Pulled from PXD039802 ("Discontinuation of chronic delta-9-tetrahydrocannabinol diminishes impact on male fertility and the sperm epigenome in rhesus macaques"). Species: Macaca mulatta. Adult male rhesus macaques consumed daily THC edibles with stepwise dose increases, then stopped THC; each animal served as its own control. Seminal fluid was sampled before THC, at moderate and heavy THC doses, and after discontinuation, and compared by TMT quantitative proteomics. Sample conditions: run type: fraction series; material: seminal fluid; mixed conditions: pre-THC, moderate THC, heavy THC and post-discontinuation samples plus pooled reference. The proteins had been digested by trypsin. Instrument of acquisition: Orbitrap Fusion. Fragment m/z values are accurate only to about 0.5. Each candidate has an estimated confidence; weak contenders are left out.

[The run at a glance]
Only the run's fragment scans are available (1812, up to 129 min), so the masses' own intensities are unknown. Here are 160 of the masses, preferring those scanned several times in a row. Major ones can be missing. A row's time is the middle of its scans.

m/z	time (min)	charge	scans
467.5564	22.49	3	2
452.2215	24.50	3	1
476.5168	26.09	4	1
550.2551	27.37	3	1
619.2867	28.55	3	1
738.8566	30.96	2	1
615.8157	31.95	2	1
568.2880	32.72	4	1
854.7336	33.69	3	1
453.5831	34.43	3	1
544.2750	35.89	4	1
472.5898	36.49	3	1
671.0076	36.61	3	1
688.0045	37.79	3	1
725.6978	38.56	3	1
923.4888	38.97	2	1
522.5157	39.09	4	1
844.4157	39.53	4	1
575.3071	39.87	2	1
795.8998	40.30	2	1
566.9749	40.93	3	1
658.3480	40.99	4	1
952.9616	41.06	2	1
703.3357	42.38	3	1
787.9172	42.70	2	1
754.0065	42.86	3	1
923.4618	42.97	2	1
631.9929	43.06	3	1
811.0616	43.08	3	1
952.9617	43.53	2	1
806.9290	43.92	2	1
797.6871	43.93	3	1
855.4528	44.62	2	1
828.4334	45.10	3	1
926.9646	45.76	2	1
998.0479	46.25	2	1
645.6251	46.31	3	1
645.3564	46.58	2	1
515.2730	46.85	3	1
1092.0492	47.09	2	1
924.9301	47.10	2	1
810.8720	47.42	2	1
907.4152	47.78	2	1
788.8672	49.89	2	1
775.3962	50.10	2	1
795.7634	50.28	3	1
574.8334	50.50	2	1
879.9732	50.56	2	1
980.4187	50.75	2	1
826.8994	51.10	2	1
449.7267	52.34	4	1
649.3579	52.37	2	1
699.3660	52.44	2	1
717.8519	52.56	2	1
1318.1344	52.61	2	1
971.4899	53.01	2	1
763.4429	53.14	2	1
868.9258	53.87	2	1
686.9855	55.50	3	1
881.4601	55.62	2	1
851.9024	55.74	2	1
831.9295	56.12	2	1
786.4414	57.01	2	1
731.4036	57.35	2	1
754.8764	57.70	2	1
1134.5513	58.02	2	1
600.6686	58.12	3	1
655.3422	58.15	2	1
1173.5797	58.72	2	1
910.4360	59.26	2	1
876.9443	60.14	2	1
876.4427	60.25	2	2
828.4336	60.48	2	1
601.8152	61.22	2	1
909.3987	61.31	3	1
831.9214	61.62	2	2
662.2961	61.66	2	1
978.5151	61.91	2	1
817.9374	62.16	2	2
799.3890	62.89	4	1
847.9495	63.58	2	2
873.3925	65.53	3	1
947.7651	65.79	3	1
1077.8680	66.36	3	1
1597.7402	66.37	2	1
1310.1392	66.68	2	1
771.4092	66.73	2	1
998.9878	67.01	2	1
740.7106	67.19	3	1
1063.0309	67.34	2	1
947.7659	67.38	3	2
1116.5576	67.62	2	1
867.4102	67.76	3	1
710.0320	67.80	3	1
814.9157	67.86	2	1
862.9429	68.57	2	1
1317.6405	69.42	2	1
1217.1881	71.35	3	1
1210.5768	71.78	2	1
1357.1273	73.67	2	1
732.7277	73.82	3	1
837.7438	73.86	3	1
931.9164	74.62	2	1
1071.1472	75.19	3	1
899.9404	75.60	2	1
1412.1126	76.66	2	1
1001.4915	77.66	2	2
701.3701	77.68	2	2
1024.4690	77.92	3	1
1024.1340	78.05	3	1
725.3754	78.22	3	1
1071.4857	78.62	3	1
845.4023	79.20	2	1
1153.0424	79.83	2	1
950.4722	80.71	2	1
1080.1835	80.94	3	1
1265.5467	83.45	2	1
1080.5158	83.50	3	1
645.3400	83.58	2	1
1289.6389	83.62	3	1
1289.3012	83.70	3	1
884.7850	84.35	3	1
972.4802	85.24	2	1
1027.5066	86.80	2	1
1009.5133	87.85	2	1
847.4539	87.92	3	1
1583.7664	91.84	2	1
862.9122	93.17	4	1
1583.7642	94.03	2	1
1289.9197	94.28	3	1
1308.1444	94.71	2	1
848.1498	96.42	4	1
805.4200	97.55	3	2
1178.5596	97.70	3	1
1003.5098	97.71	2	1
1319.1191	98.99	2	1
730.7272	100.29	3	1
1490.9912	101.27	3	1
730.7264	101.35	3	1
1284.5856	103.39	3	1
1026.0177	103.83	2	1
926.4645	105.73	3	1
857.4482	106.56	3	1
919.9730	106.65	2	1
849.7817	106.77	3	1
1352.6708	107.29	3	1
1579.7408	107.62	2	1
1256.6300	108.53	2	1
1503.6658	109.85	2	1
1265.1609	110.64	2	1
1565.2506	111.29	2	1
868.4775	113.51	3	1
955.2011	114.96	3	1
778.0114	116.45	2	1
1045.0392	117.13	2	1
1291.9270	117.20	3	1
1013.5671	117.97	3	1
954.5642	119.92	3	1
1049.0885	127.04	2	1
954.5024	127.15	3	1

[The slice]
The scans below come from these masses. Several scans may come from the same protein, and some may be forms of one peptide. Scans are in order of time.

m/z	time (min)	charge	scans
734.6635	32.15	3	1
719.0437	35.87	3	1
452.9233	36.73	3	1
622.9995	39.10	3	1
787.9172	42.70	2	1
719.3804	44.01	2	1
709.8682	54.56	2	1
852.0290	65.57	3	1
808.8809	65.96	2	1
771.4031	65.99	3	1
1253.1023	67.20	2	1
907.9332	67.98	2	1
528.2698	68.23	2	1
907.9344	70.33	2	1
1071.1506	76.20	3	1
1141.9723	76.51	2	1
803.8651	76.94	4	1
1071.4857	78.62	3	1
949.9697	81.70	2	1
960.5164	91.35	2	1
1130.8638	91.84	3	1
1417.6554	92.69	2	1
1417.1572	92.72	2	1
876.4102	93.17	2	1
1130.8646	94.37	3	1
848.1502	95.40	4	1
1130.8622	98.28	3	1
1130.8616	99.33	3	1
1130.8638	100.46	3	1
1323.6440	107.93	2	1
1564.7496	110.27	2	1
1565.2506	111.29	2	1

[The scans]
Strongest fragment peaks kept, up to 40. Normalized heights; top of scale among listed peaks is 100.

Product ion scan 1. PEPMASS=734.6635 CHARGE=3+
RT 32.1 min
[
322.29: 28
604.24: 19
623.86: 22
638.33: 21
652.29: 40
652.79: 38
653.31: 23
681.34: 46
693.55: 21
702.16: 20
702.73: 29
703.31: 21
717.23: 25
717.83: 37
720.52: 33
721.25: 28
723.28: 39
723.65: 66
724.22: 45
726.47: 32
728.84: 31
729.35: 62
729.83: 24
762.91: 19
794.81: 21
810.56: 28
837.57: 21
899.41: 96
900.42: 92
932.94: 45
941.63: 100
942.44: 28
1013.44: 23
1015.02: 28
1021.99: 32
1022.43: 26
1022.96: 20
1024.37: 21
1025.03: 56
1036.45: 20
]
Best hit: [TMTpro]-SNTNC[Carbamidomethyl]GGGNHGYNNEFR, highly likely
Fragment assignments: y2 at 322.29, y10 2+ at 604.24, y11-H2O 2+ at 623.86, b10 2+ at 652.29, b4-H2O at 703.31, b4 at 721.25, parent-H2O 3+ at 728.84, b13-H2O 2+ at 810.56, y7 at 899.41, y8 at 1036.45

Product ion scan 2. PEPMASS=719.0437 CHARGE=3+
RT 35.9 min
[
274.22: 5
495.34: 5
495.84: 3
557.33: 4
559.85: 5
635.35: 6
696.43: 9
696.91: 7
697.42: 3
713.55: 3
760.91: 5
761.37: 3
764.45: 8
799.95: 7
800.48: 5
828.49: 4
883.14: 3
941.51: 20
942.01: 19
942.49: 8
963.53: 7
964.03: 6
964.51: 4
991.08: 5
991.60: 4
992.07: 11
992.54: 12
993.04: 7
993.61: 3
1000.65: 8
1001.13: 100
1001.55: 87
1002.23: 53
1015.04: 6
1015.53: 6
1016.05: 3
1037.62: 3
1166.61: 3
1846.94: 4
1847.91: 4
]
Best hit: [TMTpro]-SNEEGSEEK[TMTpro]GPEVR, highly likely
Fragment assignments: y2 at 274.22, y6 2+ at 495.34, y5 at 557.33, y7 2+ at 559.85, b3 at 635.35, y10 2+ at 696.43, y11 2+ at 760.91, b4 at 764.45, b9 2+ at 799.95, b10 2+ at 828.49, b12 2+ at 941.51, b13 2+ at 991.08, b7 at 1037.62, b8 at 1166.61

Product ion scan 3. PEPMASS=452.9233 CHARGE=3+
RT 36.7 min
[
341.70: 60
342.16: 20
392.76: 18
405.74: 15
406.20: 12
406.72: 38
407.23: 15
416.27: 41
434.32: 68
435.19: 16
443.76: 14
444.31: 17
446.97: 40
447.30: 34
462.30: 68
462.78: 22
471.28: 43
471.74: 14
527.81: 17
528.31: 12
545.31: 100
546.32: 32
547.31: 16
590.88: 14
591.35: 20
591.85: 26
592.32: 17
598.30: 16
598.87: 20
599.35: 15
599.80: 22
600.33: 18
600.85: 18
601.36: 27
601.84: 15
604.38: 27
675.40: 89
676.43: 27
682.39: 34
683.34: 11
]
Best hit: [TMTpro]-EIGAHELQR, almost certain
Fragment assignments: y5 2+ at 341.70, y7 2+ at 405.74, b5 2+ at 406.72, y3 at 416.27, b1 at 434.32, b1 M+1 at 435.19, parent-H2O 3+ at 446.97, y8 2+ at 462.30, b6 2+ at 471.28, b7 2+ at 527.81, y4 at 545.31, y4 M+1 at 546.32, b8 2+ at 591.85, b3 at 604.38, b4 at 675.40, b4 M+1 at 676.43, y5 at 682.39, y5 M+1 at 683.34

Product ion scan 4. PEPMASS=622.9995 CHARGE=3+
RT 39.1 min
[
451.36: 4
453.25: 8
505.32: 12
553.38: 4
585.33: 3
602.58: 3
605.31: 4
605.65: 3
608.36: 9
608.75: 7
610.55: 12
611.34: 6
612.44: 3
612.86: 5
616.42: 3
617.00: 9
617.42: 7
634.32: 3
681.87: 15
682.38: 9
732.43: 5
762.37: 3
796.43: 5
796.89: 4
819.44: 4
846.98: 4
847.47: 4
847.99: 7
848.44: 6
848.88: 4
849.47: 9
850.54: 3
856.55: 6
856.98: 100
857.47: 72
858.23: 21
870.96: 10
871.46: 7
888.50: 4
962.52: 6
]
Best hit: [TMTpro]-VSREELSQETQTR, almost certain
Fragment assignments: y4 at 505.32, b7 2+ at 553.38, b8-H2O 2+ at 608.36, y5 at 634.32, b9 2+ at 681.87, y6 at 762.37, b11 2+ at 796.43, b12 2+ at 846.98, y7 at 849.47, y7 M+1 at 850.54, b5-NH3 at 888.50, y8 at 962.52

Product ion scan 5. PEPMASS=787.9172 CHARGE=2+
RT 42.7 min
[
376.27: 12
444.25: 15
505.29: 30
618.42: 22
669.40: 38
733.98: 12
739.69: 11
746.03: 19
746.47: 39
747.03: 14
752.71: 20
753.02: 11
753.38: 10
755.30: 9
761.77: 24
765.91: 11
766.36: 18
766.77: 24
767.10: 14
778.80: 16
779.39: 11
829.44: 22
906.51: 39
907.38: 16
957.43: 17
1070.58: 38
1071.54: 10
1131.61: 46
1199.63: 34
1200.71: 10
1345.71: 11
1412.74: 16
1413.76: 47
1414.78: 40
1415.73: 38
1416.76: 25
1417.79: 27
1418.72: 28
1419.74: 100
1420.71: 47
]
Best hit: [TMTpro]-AELQC[Carbamidomethyl]PQPATR, almost certain
Fragment assignments: b1 at 376.27, y4 at 444.25, b2 at 505.29, b3 at 618.42, y6 at 669.40, b4 at 746.47, parent-H2O 2+ at 778.80, y7 at 829.44, b5 at 906.51, b5 M+1 at 907.38, y8 at 957.43, y9 at 1070.58, y9 M+1 at 1071.54, b7 at 1131.61, y10 at 1199.63, y10 M+1 at 1200.71

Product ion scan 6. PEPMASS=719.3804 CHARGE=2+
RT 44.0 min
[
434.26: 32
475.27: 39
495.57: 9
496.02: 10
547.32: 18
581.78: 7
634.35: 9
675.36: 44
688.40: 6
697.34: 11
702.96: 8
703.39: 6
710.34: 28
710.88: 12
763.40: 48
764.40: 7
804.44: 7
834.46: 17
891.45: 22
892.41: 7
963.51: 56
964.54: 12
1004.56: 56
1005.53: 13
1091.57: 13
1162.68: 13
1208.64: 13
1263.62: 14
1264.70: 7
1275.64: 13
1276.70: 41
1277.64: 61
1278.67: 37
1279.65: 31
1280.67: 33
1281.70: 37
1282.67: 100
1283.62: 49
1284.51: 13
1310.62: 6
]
Best hit: [TMTpro]-ELSEAEQATR, almost certain
Fragment assignments: b1 at 434.26, y4 at 475.27, b2 at 547.32, b3 at 634.35, y6 at 675.36, parent-H2O 2+ at 710.34, b4 at 763.40, b4 M+1 at 764.40, y7 at 804.44, b5 at 834.46, y8 at 891.45, y8 M+1 at 892.41, b6 at 963.51, b6 M+1 at 964.54, y9 at 1004.56, y9 M+1 at 1005.53, b7 at 1091.57, b8 at 1162.68, b9 at 1263.62, b9 M+1 at 1264.70

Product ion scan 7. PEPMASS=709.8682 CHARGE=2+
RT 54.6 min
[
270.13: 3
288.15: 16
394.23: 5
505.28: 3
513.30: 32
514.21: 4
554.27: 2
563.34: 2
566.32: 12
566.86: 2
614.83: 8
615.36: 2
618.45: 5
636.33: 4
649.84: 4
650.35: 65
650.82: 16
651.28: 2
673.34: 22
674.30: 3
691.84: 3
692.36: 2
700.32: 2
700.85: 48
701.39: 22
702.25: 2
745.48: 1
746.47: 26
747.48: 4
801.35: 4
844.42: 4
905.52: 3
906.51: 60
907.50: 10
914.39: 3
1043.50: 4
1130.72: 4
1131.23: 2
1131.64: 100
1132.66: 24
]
Compared with scan 5, this peptide measures about 156.10 Da lighter. The peaks in common include scan 5's b2, b3, b4, b5 and b7. Moved by the same mass: scan 5's y4 to 288.15 (y3 here), y6 to 513.30 (y5 here), y7 to 673.34 (y6 here), y8 to 801.35 (y7 here), y9 to 914.39 (y8 here).
Best hit: [TMTpro]-AELQC[Carbamidomethyl]PQPAT, almost certain
Fragment assignments: y3-H2O at 270.13, y3 at 288.15, b2 at 505.28, y5 at 513.30, y5 M+1 at 514.21, b3 at 618.45, y6 at 673.34, y6 M+1 at 674.30, parent-H2O 2+ at 700.85, b4 at 746.47, b4 M+1 at 747.48, y7 at 801.35, b5 at 906.51, b5 M+1 at 907.50, y8 at 914.39, y9 at 1043.50, b7 at 1131.64, b7 M+1 at 1132.66

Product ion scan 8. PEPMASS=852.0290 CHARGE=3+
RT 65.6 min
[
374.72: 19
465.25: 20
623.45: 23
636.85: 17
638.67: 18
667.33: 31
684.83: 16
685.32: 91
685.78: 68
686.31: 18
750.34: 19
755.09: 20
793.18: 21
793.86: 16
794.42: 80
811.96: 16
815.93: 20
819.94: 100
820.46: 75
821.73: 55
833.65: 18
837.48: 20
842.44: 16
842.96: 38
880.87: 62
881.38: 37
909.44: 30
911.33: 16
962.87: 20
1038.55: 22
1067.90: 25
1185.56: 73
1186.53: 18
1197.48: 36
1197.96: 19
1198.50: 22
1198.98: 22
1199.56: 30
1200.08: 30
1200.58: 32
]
Best hit: [TMTpro]-DRGDC[Carbamidomethyl]C[Carbamidomethyl]WDFEDTC[Carbamidomethyl]VASTR, highly likely
Fragment assignments: b4 2+ at 374.72, b8 2+ at 685.32, y7 at 794.42, b11 2+ at 880.87, y8 at 909.44, y9 at 1038.55, y17 2+ at 1067.90, y10 at 1185.56, y10 M+1 at 1186.53

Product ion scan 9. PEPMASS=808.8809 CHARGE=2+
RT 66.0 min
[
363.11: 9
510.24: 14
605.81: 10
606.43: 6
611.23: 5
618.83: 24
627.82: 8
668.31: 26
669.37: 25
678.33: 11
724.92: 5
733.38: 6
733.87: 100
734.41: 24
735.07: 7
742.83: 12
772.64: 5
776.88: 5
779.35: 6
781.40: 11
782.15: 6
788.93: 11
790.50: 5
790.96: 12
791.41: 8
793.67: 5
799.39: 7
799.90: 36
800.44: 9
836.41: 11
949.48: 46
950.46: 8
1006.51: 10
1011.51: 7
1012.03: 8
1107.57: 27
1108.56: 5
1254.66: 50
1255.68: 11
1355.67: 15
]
Best hit: [TMTpro]-QC[Carbamidomethyl]QDLGTFTEN, almost certain
Fragment assignments: y3 at 363.11, y4 at 510.24, y5 at 611.23, y6 at 668.31, y7 at 781.40, parent-H2O 2+ at 799.90, b4 at 836.41, b5 at 949.48, b5 M+1 at 950.46, b6 at 1006.51, b7 at 1107.57, b7 M+1 at 1108.56, b8 at 1254.66, b8 M+1 at 1255.68, b9 at 1355.67

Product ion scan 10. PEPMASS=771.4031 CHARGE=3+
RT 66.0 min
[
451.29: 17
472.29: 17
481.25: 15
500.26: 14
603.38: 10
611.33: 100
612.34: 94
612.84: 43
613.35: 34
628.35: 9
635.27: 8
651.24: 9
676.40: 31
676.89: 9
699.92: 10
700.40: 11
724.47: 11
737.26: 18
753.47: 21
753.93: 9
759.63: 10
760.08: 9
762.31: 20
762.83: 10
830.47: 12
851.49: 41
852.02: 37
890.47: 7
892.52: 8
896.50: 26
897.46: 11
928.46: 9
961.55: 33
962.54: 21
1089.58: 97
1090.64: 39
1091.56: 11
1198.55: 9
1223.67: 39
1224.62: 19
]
Best hit: [TMTpro]-SPEETIQPTEGDIC[Carbamidomethyl]K[TMTpro], highly likely
Fragment assignments: y1 at 451.29, b6 2+ at 481.25, y8-H2O 2+ at 603.38, y2 at 611.33, b9-H2O 2+ at 635.27, y9 2+ at 676.40, b10-H2O 2+ at 699.92, y3 at 724.47, b11 2+ at 737.26, b5-H2O at 830.47, b13 2+ at 851.49, y5 at 896.50, y5 M+1 at 897.46, b6 at 961.55, b6 M+1 at 962.54, b7 at 1089.58, b7 M+1 at 1090.64, y8 at 1223.67, y8 M+1 at 1224.62

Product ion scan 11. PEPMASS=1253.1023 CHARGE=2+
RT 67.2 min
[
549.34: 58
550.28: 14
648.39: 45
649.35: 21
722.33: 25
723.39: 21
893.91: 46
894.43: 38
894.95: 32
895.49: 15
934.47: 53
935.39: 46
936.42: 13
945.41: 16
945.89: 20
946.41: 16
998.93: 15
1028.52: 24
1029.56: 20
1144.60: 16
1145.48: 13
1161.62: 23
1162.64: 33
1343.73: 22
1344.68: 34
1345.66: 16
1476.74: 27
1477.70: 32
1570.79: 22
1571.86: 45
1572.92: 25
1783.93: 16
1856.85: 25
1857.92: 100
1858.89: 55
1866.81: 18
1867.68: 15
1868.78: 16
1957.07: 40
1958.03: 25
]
Best hit: [TMTpro]-EDVPPADLSDQVPDTESETR isolated at M+1, more likely than not; alternatively [TMTpro]-EDVPPADLSDQ[Deamidated]VPDTESETR, less likely
Deamidation and a 13C precursor both add about 1 Da.
Fragment assignments under the best match: b2 at 549.34, b2 M+1 at 550.28, b3 at 648.39, b3 M+1 at 649.35, y6 at 722.33, y8 at 934.47, b7 at 1028.52, b7 M+1 at 1029.56, y10-NH3 at 1144.60, y10-NH3 M+1 at 1145.48, y10 at 1161.62, b10 at 1343.73, y13 at 1476.74, b12 at 1570.79, y17 at 1856.85

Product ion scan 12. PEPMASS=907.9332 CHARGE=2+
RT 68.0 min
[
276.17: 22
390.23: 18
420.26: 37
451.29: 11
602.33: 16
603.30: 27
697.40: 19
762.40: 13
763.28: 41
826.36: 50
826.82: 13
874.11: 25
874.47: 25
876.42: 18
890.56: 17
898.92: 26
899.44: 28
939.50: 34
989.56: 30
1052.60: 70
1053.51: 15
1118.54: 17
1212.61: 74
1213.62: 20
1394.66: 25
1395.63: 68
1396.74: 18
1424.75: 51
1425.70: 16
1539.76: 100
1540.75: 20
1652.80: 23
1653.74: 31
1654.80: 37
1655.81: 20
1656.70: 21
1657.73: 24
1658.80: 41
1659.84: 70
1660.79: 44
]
Best hit: [TMTpro]-DNYELLC[Carbamidomethyl]PDN[Deamidated]TR, highly likely
Fragment assignments: y2 at 276.17, b1 at 420.26, y5 at 603.30, b3 at 697.40, y6 at 763.28, b4 at 826.36, y7 at 876.42, parent-H2O 2+ at 898.92, b5 at 939.50, y8 at 989.56, b6 at 1052.60, b6 M+1 at 1053.51, y9 at 1118.54, b7 at 1212.61, b7 M+1 at 1213.62, y11 at 1395.63, y11 M+1 at 1396.74, b9 at 1424.75, b9 M+1 at 1425.70, b10 at 1539.76, b10 M+1 at 1540.75

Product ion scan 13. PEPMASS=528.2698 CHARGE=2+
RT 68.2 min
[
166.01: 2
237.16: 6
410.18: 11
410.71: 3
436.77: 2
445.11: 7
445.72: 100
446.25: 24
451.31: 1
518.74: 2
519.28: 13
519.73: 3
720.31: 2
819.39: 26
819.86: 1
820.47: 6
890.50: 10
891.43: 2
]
Best hit: [TMTpro]-DGAGDVAF, almost certain
Fragment assignments: y1 at 166.01, y2 at 237.16, y4 at 451.31, parent-H2O 2+ at 519.28, b5 at 720.31, b6 at 819.39, b7 at 890.50, b7 M+1 at 891.43

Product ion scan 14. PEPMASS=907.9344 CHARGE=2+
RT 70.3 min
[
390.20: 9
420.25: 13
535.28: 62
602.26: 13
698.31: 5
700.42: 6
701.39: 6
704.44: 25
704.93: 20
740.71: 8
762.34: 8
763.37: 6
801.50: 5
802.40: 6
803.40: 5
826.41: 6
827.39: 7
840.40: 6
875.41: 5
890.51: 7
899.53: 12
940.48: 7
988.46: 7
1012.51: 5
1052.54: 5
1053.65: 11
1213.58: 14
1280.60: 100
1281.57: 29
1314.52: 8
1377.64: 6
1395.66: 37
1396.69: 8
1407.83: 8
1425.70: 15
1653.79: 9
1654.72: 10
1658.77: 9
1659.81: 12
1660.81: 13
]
Best hit: [TMTpro]-DN[Deamidated]YELLC[Carbamidomethyl]PDNTR, almost certain
Fragment assignments: y3 at 390.20, b1 at 420.25, b2 at 535.28, y5 at 602.26, b3 at 698.31, y6 at 762.34, b4 at 827.39, y7 at 875.41, b5 at 940.48, y8 at 988.46, b6 at 1053.65, b7 at 1213.58, y10 at 1280.60, y10 M+1 at 1281.57, y11-H2O at 1377.64, y11 at 1395.66, y11 M+1 at 1396.69, b9 at 1425.70

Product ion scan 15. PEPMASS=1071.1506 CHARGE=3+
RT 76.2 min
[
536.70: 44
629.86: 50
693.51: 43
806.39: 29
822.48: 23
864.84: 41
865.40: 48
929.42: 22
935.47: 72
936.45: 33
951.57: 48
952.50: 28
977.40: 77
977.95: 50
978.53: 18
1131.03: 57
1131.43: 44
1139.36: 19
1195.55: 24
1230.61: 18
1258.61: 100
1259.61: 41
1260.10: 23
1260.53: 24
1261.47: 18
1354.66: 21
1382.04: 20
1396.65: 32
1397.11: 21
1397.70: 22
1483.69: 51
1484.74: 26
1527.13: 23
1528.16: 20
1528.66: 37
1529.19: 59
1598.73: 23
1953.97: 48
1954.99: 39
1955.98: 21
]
Best hit: [TMTpro]-DTWVEHWPEEDEC[Carbamidomethyl]QDEENQK[TMTpro], almost certain
Fragment assignments: b6 2+ at 536.70, b7 2+ at 629.86, y3 at 693.51, b4 at 806.39, y4 at 822.48, b11 2+ or y11 2+ at 864.84, b5 at 935.47, b5 M+1 at 936.45, y5 at 951.57, y5 M+1 at 952.50, y13 2+ at 977.40, b15 2+ at 1131.03, y15 2+ at 1139.36, b16 2+ at 1195.55, a7 at 1230.61, b7 at 1258.61, b7 M+1 at 1259.61, b17 2+ at 1260.10, y8 at 1354.66, y19 2+ at 1396.65, y9 at 1483.69, y10 at 1598.73, y13 at 1953.97, y13 M+1 at 1954.99

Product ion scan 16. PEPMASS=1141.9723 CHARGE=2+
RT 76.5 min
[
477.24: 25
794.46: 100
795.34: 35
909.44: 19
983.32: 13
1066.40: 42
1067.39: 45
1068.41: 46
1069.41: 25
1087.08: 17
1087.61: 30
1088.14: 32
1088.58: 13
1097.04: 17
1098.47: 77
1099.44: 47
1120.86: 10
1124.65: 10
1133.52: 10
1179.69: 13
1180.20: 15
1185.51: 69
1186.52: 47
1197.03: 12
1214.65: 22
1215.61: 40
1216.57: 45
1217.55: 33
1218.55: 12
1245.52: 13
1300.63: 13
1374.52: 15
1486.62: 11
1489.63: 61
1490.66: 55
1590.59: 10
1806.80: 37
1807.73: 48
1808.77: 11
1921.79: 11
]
Relative to scan 8, the neutral mass is about 271.14 Da lighter. Recurring here: that scan's y7, y8 and y10.
Best hit: [TMTpro]-GDC[Carbamidomethyl]C[Carbamidomethyl]WDFEDTC[Carbamidomethyl]VASTR, almost certain
Fragment assignments: b2 at 477.24, y7 at 794.46, y7 M+1 at 795.34, y8 at 909.44, b5 at 983.32, b6 at 1098.47, b6 M+1 at 1099.44, y10 at 1185.51, y10 M+1 at 1186.52, b7 at 1245.52, y11 at 1300.63, b8 at 1374.52, y12 at 1486.62, b9 at 1489.63, b9 M+1 at 1490.66, b10 at 1590.59, y14 at 1806.80, y14 M+1 at 1807.73, y15 at 1921.79

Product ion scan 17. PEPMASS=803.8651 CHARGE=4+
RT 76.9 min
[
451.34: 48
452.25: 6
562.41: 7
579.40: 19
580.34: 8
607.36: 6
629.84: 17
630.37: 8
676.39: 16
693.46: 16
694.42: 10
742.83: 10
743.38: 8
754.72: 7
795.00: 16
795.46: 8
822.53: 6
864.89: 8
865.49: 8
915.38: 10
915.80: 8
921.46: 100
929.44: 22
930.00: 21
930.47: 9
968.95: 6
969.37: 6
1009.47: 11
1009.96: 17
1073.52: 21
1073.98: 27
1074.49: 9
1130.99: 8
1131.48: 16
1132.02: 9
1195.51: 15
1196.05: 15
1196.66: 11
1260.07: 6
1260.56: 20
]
Best hit: [TMTpro]-DTWVEHWPEEDEC[Carbamidomethyl]QDEENQK[TMTpro] isolated at M+1, more likely than not
Fragment assignments: y1 at 451.34, y1 M+1 at 452.25, y2-NH3 at 562.41, y2 at 579.40, y2 M+1 at 580.34, b7 2+ at 629.84, y3-NH3 at 676.39, y3 at 693.46, b9 2+ or y9 2+ at 742.83, y4 at 822.53, b13 2+ at 1009.47, b14 2+ at 1073.52, b15 2+ at 1130.99, b16 2+ at 1195.51, b17 2+ at 1260.07

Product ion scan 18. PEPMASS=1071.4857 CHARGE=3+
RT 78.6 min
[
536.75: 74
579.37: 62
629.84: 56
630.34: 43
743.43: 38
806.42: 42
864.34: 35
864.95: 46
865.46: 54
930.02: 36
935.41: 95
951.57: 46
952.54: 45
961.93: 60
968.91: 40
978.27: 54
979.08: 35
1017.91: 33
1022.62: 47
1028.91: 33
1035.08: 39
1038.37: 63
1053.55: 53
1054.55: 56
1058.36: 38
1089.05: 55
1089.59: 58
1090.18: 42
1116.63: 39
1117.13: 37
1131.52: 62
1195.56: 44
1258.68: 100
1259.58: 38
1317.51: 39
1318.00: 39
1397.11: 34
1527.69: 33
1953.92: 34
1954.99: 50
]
Best hit: [TMTpro]-DTWVEHWPEEDEC[Carbamidomethyl]QDEENQK[TMTpro] isolated at M+1, less likely; alternatively [TMTpro]-DTWVEHWPEEDEC[Carbamidomethyl]QDEEN[Deamidated]QK[TMTpro], less likely
Fragment assignments under the best match: b6 2+ at 536.75, y2 at 579.37, b7 2+ at 629.84, b4 at 806.42, y11 2+ at 864.34, b5 at 935.41, y5 at 951.57, b6-H2O at 1054.55, b16 2+ at 1195.56, b7 at 1258.68, b7 M+1 at 1259.58, b18 2+ at 1317.51, y13 at 1953.92, y13 M+1 at 1954.99

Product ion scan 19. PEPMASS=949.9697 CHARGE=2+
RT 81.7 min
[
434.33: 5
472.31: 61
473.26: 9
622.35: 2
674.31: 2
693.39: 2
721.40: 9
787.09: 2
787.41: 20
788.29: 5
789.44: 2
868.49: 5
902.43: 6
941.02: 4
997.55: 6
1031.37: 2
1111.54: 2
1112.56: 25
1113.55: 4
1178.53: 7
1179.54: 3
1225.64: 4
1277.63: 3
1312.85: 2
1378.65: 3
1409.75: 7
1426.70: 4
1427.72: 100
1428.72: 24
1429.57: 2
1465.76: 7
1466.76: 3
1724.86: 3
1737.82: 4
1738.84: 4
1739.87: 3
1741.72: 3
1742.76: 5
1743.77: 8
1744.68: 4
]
Best hit: [TMTpro]-ESTVFEDLSDPAER, almost certain
Fragment assignments: b1 at 434.33, y4 at 472.31, y4 M+1 at 473.26, b3 at 622.35, y6 at 674.31, a4 at 693.39, b4 at 721.40, y7 at 787.41, y7 M+1 at 788.29, b5 at 868.49, y8 at 902.43, parent-H2O 2+ at 941.02, b6 at 997.55, y9 at 1031.37, b7 at 1112.56, b7 M+1 at 1113.55, y10 at 1178.53, y10 M+1 at 1179.54, b8 at 1225.64, y11 at 1277.63, y12 at 1378.65, b10-H2O at 1409.75, b10 at 1427.72, b10 M+1 at 1428.72, y13 at 1465.76, y13 M+1 at 1466.76, b13 at 1724.86

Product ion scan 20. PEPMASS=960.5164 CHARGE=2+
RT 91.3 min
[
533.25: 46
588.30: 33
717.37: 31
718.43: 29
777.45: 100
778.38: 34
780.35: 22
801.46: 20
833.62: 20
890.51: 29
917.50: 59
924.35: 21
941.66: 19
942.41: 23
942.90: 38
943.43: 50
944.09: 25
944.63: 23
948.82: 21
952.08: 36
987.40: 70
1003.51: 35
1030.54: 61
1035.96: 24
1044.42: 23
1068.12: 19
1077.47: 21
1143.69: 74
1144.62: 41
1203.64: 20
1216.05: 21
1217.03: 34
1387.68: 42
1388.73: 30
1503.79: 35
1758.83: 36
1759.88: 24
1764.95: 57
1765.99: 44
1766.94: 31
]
Best hit: [TMTpro]-LDEDIIAEENIVSR, highly likely
Fragment assignments: b2 at 533.25, y5 at 588.30, y6 at 717.37, b4 at 777.45, b4 M+1 at 778.38, b5 at 890.51, y8 at 917.50, b6 at 1003.51, y9 at 1030.54, y10 at 1143.69, y10 M+1 at 1144.62, b8 at 1203.64, y12 at 1387.68, y12 M+1 at 1388.73

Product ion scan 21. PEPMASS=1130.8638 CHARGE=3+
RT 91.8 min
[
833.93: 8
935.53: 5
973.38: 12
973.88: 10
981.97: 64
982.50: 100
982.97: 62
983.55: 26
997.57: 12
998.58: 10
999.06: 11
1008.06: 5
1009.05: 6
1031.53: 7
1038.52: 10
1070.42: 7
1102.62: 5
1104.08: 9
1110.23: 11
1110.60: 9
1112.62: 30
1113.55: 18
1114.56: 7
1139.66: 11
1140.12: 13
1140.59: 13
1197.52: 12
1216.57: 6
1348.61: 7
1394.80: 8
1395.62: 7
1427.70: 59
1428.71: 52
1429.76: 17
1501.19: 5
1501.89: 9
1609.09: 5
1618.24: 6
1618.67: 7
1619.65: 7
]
Best hit: [TMTpro]-ESTVFEDLSDPAERDN[Deamidated]YELLC[Carbamidomethyl]PDNTR, less likely; alternatively [TMTpro]-ESTVFEDLSDPAERDNYELLC[Carbamidomethyl]PDN[Deamidated]TR, less likely
The site of the modification is ambiguous.
Fragment assignments under the best match: y13 2+ at 833.93, y16-H2O 2+ at 973.38, y16 2+ at 982.50, b6 at 997.57, b7 at 1112.62, b7 M+1 at 1113.55, y19 2+ at 1140.12, y20 2+ at 1197.52, b10 at 1427.70, b10 M+1 at 1428.71, b23 2+ at 1501.19, b25 2+ at 1609.09

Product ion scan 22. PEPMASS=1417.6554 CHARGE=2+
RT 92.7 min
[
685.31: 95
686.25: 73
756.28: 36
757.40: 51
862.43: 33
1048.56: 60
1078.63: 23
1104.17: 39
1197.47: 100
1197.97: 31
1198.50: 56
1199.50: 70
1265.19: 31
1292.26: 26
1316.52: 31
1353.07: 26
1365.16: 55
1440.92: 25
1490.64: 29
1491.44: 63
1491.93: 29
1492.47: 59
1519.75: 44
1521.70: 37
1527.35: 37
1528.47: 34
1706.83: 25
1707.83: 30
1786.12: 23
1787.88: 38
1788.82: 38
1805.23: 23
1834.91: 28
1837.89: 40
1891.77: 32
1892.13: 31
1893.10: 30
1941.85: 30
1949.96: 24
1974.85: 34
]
Best hit: [TMTpro]-DN[Deamidated]LTLWTADNAGEEGGEAPQEPQS, about even
Fragment assignments: y6 at 685.31, y7 at 756.28, b5 at 862.43, b6 at 1048.56, b13 at 1706.83, b13 M+1 at 1707.83, b16 at 1949.96

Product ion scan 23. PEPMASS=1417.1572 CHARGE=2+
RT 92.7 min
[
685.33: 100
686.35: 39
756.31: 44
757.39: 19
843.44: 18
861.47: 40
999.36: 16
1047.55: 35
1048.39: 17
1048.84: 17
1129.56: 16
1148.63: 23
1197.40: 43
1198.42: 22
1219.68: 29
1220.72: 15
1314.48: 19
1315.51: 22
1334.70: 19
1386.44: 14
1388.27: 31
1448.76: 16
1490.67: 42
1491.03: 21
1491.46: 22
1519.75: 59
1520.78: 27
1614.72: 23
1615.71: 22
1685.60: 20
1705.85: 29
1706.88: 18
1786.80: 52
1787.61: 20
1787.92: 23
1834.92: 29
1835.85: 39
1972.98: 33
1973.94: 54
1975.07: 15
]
Best hit: [TMTpro]-DNLTLWTADNAGEEGGEAPQEPQS, highly likely
Fragment assignments: y6 at 685.33, y6 M+1 at 686.35, y7 at 756.31, y7 M+1 at 757.39, b5-H2O at 843.44, b5 at 861.47, y10 at 999.36, b6 at 1047.55, b6 M+1 at 1048.39, b7 at 1148.63, b8 at 1219.68, b8 M+1 at 1220.72, y13 at 1314.48, b9 at 1334.70, b10 at 1448.76, b11 at 1519.75, b11 M+1 at 1520.78, y16 at 1614.72, y16 M+1 at 1615.71, y17 at 1685.60, b13 at 1705.85, b13 M+1 at 1706.88, y18 at 1786.80, y18 M+1 at 1787.61, b14 at 1834.92, b14 M+1 at 1835.85, y19 at 1972.98

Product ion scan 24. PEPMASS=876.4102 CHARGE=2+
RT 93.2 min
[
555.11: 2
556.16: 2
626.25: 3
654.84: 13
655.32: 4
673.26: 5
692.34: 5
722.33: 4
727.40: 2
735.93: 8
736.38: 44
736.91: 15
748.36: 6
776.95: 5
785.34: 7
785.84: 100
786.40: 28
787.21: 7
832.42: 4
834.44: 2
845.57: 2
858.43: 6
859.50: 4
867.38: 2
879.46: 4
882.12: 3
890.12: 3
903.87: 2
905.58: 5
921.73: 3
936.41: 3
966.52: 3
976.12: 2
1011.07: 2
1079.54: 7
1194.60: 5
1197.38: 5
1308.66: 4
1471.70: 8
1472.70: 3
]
Best hit: [TMTpro]-GEADAMSLDGGYVY, almost certain
Fragment assignments: y6-H2O at 655.32, y6 at 673.26, b5 at 748.36, y7 at 786.40, y7 M+1 at 787.21, b6 at 879.46, b7 at 966.52, b8 at 1079.54, b9 at 1194.60, b11 at 1308.66, b12 at 1471.70, b12 M+1 at 1472.70

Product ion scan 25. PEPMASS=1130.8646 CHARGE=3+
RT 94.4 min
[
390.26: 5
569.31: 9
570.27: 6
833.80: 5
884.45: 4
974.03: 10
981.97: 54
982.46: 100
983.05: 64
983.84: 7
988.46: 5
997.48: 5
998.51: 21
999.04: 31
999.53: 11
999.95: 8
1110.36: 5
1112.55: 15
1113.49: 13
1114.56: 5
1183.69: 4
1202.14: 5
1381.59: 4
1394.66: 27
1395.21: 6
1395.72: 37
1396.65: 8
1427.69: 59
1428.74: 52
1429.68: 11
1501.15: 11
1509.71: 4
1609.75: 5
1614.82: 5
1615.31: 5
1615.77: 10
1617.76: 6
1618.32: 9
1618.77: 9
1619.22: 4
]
Best hit: [TMTpro]-ESTVFEDLSDPAERDNYELLC[Carbamidomethyl]PDNTR isolated at M+1, less likely; alternatively [TMTpro]-ESTVFEDLSDPAER[Deamidated]DNYELLC[Carbamidomethyl]PDNTR, less likely
Deamidation and a 13C precursor both add about 1 Da.
Fragment assignments under the best match: y3 at 390.26, y13 2+ at 833.80, y16 2+ at 981.97, y8 at 988.46, b6 at 997.48, b15 2+ at 998.51, b7 at 1112.55, b7 M+1 at 1113.49, y11 at 1394.66, b10 at 1427.69, b10 M+1 at 1428.74, b23 2+ at 1501.15, y12 at 1509.71

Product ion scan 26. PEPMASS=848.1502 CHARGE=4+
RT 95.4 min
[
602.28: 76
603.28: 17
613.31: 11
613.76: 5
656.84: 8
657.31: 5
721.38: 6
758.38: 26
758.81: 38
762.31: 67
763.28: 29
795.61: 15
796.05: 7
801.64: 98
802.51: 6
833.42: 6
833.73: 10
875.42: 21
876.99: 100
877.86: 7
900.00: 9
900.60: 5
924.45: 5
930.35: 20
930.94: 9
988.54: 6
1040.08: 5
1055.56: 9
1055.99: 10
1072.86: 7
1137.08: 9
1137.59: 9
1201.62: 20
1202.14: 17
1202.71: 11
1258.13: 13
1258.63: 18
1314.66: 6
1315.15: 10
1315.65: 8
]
Compared with scan 14, this peptide measures about 1574.72 Da heavier. Shared peaks include that scan's y5, y6, y7 and y8.
Best hit: [TMTpro]-ESTVFEDLSDPAERDNYELLC[Carbamidomethyl]PDNTR, highly likely
Fragment assignments: y5 at 602.28, y5 M+1 at 603.28, b8 2+ at 613.31, b4 at 721.38, y6 at 762.31, y6 M+1 at 763.28, y13 2+ at 833.73, y7 at 875.42, y15-H2O 2+ at 924.45, y8 at 988.54, b16 2+ at 1055.99, b17 2+ at 1137.08, b18 2+ at 1201.62, b19 2+ at 1258.13, b20 2+ at 1314.66

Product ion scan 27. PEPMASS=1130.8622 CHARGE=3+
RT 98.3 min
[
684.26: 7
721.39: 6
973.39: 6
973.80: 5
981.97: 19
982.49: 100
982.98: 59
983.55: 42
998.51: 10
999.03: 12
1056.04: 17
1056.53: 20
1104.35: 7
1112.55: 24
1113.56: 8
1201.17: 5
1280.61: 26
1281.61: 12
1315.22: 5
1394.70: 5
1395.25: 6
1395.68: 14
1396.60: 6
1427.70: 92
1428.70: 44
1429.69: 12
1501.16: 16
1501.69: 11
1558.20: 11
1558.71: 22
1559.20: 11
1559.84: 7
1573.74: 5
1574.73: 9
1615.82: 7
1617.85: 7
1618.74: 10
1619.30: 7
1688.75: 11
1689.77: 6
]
Best hit: [TMTpro]-ESTVFEDLSDPAERDN[Deamidated]YELLC[Carbamidomethyl]PDNTR, about even
Fragment assignments: b4 at 721.39, y16-H2O 2+ at 973.39, y16 2+ at 982.49, b15 2+ at 998.51, b16 2+ at 1056.04, b7 at 1112.55, b7 M+1 at 1113.56, y10 at 1280.61, y10 M+1 at 1281.61, b20 2+ at 1315.22, b21 2+ at 1395.25, y11 at 1395.68, y11 M+1 at 1396.60, b10 at 1427.70, b10 M+1 at 1428.70, b23 2+ at 1501.16, b24 2+ at 1558.20

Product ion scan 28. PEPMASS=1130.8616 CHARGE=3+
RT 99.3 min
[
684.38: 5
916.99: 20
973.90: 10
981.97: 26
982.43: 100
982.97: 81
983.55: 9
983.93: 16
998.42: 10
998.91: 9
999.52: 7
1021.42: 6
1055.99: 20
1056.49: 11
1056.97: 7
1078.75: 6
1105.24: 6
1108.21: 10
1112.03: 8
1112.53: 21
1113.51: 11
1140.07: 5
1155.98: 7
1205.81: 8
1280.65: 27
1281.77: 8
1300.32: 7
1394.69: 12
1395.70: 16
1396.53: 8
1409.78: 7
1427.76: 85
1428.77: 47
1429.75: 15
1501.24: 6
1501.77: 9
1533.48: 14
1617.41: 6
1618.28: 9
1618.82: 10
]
Best hit: [TMTpro]-ESTVFEDLSDPAERDN[Deamidated]YELLC[Carbamidomethyl]PDNTR, about even
Fragment assignments: y16 2+ at 982.43, b15 2+ at 998.42, b16 2+ at 1055.99, b7 at 1112.53, b7 M+1 at 1113.51, y19 2+ at 1140.07, y10 at 1280.65, y10 M+1 at 1281.77, y11 at 1395.70, y11 M+1 at 1396.53, b10-H2O at 1409.78, b10 at 1427.76, b10 M+1 at 1428.77, b23 2+ at 1501.24

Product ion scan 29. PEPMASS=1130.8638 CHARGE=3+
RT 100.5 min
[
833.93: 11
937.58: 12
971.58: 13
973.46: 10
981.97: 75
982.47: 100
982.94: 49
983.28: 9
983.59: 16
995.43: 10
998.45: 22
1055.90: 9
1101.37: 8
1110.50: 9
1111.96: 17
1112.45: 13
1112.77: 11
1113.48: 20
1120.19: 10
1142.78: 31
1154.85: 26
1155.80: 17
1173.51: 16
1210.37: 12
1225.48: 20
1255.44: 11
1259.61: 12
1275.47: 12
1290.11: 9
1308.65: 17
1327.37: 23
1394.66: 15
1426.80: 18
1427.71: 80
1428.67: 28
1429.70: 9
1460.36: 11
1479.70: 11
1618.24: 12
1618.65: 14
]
Best hit: [TMTpro]-ESTVFEDLSDPAERDNYELLC[Carbamidomethyl]PDNTR isolated at M+1, about even; alternatively [TMTpro]-ESTVFEDLSDPAERDNYELLC[Carbamidomethyl]PDN[Deamidated]TR, less likely
Fragment assignments under the best match: y16 2+ at 981.97, b15 2+ at 998.45, b16 2+ at 1055.90, b7 at 1112.45, b8 at 1225.48, y11 or b21 2+ at 1394.66, b10 at 1427.71, b10 M+1 at 1428.67

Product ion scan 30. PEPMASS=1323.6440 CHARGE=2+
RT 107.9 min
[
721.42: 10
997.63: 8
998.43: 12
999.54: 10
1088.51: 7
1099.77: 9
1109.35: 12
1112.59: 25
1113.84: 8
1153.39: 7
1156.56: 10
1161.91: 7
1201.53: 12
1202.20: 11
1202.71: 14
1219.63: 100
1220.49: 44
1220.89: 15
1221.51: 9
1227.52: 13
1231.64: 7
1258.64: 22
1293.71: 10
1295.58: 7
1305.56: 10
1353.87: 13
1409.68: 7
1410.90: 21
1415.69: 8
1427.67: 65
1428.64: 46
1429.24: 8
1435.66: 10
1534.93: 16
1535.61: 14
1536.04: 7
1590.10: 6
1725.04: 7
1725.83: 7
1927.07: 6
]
Compared with scan 19, this peptide measures about 747.35 Da heavier. The peaks in common include that scan's b4, b6, b7, b10 and b13. Moved by the same mass: that scan's y4 to 1219.63 (y10 here), y7 to 1534.93 (y13 here).
Best hit: [TMTpro]-ESTVFEDLSDPAERDNYELL, highly likely
Fragment assignments: b4 at 721.42, b6 at 997.63, b15 2+ at 998.43, b7 at 1112.59, y10-H2O or b18 2+ at 1201.53, y10 at 1219.63, y10 M+1 at 1220.49, b9-NH3 at 1295.58, b10-H2O at 1409.68, b10 at 1427.67, b10 M+1 at 1428.64, y13 at 1534.93, b13 at 1725.04

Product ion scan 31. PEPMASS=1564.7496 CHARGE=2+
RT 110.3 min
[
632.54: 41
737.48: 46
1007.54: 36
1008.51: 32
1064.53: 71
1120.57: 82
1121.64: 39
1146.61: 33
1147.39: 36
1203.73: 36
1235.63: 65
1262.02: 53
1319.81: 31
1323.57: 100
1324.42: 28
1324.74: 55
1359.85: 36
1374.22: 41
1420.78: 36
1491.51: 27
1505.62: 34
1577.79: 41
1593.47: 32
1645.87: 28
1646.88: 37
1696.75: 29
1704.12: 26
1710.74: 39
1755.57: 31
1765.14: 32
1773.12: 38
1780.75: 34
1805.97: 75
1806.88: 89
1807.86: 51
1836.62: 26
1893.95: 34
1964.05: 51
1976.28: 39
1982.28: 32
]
Best hit: [TMTpro]-EVVTSEDGSDC[Carbamidomethyl]PEAIDLGIGTLDEFR, highly likely
Fragment assignments: b3 at 632.54, y9 at 1007.54, b7 at 1064.53, y10 at 1120.57, y11 at 1235.63, b10 at 1323.57, b10 M+1 at 1324.42, y15 at 1645.87, b14 at 1780.75, y16 at 1805.97, y16 M+1 at 1806.88, b15 at 1893.95

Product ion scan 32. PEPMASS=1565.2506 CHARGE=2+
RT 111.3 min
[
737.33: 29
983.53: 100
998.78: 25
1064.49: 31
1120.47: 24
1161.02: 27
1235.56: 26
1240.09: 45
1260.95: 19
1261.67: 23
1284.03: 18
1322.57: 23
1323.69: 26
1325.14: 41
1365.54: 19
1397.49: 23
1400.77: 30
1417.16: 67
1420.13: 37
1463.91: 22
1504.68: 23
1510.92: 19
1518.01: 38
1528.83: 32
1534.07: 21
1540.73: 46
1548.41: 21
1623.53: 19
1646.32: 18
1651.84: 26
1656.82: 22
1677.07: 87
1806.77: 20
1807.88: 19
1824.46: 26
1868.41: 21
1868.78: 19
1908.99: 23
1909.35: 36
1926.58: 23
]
Best hit: [TMTpro]-EVVTSEDGSDC[Carbamidomethyl]PEAIDLGIGTLDEFR isolated at M+1, highly likely
Fragment assignments: b7 at 1064.49, y10 at 1120.47, y11 at 1235.56, b10 at 1323.69

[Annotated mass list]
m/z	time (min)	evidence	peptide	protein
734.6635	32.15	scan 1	[TMTpro]-SNTNC[Carbamidomethyl]GGGNHGYNNEFR	Ectonucleotide pyrophosphatase/phosphodiesterase family member 3 (G7MQD3)
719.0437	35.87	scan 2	[TMTpro]-SNEEGSEEK[TMTpro]GPEVR	SFN
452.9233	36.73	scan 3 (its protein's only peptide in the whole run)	[TMTpro]-EIGAHELQR	Calpain 11 (G7MPG0) (rests on one peptide)
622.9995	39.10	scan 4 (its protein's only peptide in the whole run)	[TMTpro]-VSREELSQETQTR	EVPL (rests on one peptide)
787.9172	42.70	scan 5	[TMTpro]-AELQC[Carbamidomethyl]PQPATR	Complement C3 (H9EXI6)
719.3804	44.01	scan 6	[TMTpro]-ELSEAEQATR	Complement C3 (H9EXI6)
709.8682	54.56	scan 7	[TMTpro]-AELQC[Carbamidomethyl]PQPAT	Complement C3 (H9EXI6)
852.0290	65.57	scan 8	[TMTpro]-DRGDC[Carbamidomethyl]C[Carbamidomethyl]WDFEDTC[Carbamidomethyl]VASTR	Ectonucleotide pyrophosphatase/phosphodiesterase family member 3 (G7MQD3)
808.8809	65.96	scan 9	[TMTpro]-QC[Carbamidomethyl]QDLGTFTEN	Complement C3 (H9EXI6)
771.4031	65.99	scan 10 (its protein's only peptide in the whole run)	[TMTpro]-SPEETIQPTEGDIC[Carbamidomethyl]K[TMTpro]	TXNDC2 (rests on one peptide)
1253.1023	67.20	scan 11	[TMTpro]-EDVPPADLSDQVPDTESETR isolated at M+1 (uncertain)	Complement C3 (H9EXI6), if the peptide is right
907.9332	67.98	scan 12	[TMTpro]-DNYELLC[Carbamidomethyl]PDN[Deamidated]TR	LTF
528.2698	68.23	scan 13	[TMTpro]-DGAGDVAF	LTF
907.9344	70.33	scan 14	[TMTpro]-DN[Deamidated]YELLC[Carbamidomethyl]PDNTR	LTF
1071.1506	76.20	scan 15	[TMTpro]-DTWVEHWPEEDEC[Carbamidomethyl]QDEENQK[TMTpro]	Complement C3 (H9EXI6)
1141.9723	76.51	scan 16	[TMTpro]-GDC[Carbamidomethyl]C[Carbamidomethyl]WDFEDTC[Carbamidomethyl]VASTR	Ectonucleotide pyrophosphatase/phosphodiesterase family member 3 (G7MQD3)
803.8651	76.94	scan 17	[TMTpro]-DTWVEHWPEEDEC[Carbamidomethyl]QDEENQK[TMTpro] isolated at M+1 (uncertain)	Complement C3 (H9EXI6), if the peptide is right
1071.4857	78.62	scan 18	[TMTpro]-DTWVEHWPEEDEC[Carbamidomethyl]QDEENQK[TMTpro] isolated at M+1 (only a guess)	Complement C3 (H9EXI6), if the peptide is right
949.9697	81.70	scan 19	[TMTpro]-ESTVFEDLSDPAER	LTF
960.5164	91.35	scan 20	[TMTpro]-LDEDIIAEENIVSR	Complement C3 (H9EXI6)
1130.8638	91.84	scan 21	[TMTpro]-ESTVFEDLSDPAERDN[Deamidated]YELLC[Carbamidomethyl]PDNTR (only a guess)	LTF, if the peptide is right
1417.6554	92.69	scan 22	[TMTpro]-DN[Deamidated]LTLWTADNAGEEGGEAPQEPQS (uncertain)	SFN, if the peptide is right
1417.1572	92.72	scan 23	[TMTpro]-DNLTLWTADNAGEEGGEAPQEPQS	SFN
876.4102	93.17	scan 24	[TMTpro]-GEADAMSLDGGYVY	LTF
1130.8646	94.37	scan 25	[TMTpro]-ESTVFEDLSDPAERDNYELLC[Carbamidomethyl]PDNTR isolated at M+1 (only a guess)	LTF, if the peptide is right
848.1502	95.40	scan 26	[TMTpro]-ESTVFEDLSDPAERDNYELLC[Carbamidomethyl]PDNTR	LTF
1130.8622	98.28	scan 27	[TMTpro]-ESTVFEDLSDPAERDN[Deamidated]YELLC[Carbamidomethyl]PDNTR (only a guess)	LTF, if the peptide is right
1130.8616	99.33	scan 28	[TMTpro]-ESTVFEDLSDPAERDN[Deamidated]YELLC[Carbamidomethyl]PDNTR (uncertain)	LTF, if the peptide is right
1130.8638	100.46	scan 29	[TMTpro]-ESTVFEDLSDPAERDNYELLC[Carbamidomethyl]PDNTR isolated at M+1 (only a guess)	LTF, if the peptide is right
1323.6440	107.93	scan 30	[TMTpro]-ESTVFEDLSDPAERDNYELL	LTF
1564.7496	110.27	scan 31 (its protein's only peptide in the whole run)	[TMTpro]-EVVTSEDGSDC[Carbamidomethyl]PEAIDLGIGTLDEFR	Fibrinogen alpha chain (G7MS63) (rests on one peptide)
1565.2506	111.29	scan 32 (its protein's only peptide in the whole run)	[TMTpro]-EVVTSEDGSDC[Carbamidomethyl]PEAIDLGIGTLDEFR isolated at M+1	Fibrinogen alpha chain (G7MS63) (rests on one peptide)

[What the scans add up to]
- Scans 1, 8 and 16: 3 peptides of Ectonucleotide pyrophosphatase/phosphodiesterase family member 3 (EGK_15350, G7MQD3). These scans cover residues 77-94 and 473-489 of its 874 residues.
- Scans 2 and 23: 2 peptides of 14-3-3 protein sigma (SFN, G7MHX1). These scans cover residues 69-82 and 225-248 of its 248 residues. Scan 22 may belong here too.
- Scans 5, 6, 7, 9, 15 and 20: 6 peptides of Complement C3 (C3, H9EXI6). These scans cover residues 430-439, 658-668, 751-764 and 1625-1655 of its 1663 residues. Scans 11, 17 and 18 may belong here too.
- Scans 12, 13, 14, 19, 24, 26 and 30: 6 peptides of Lactotransferrin (LTF, F7BYZ5). These scans cover residues 220-227, 230-255 and 443-456 of its 747 residues. Scans 21, 25, 27, 28 and 29 may belong here too.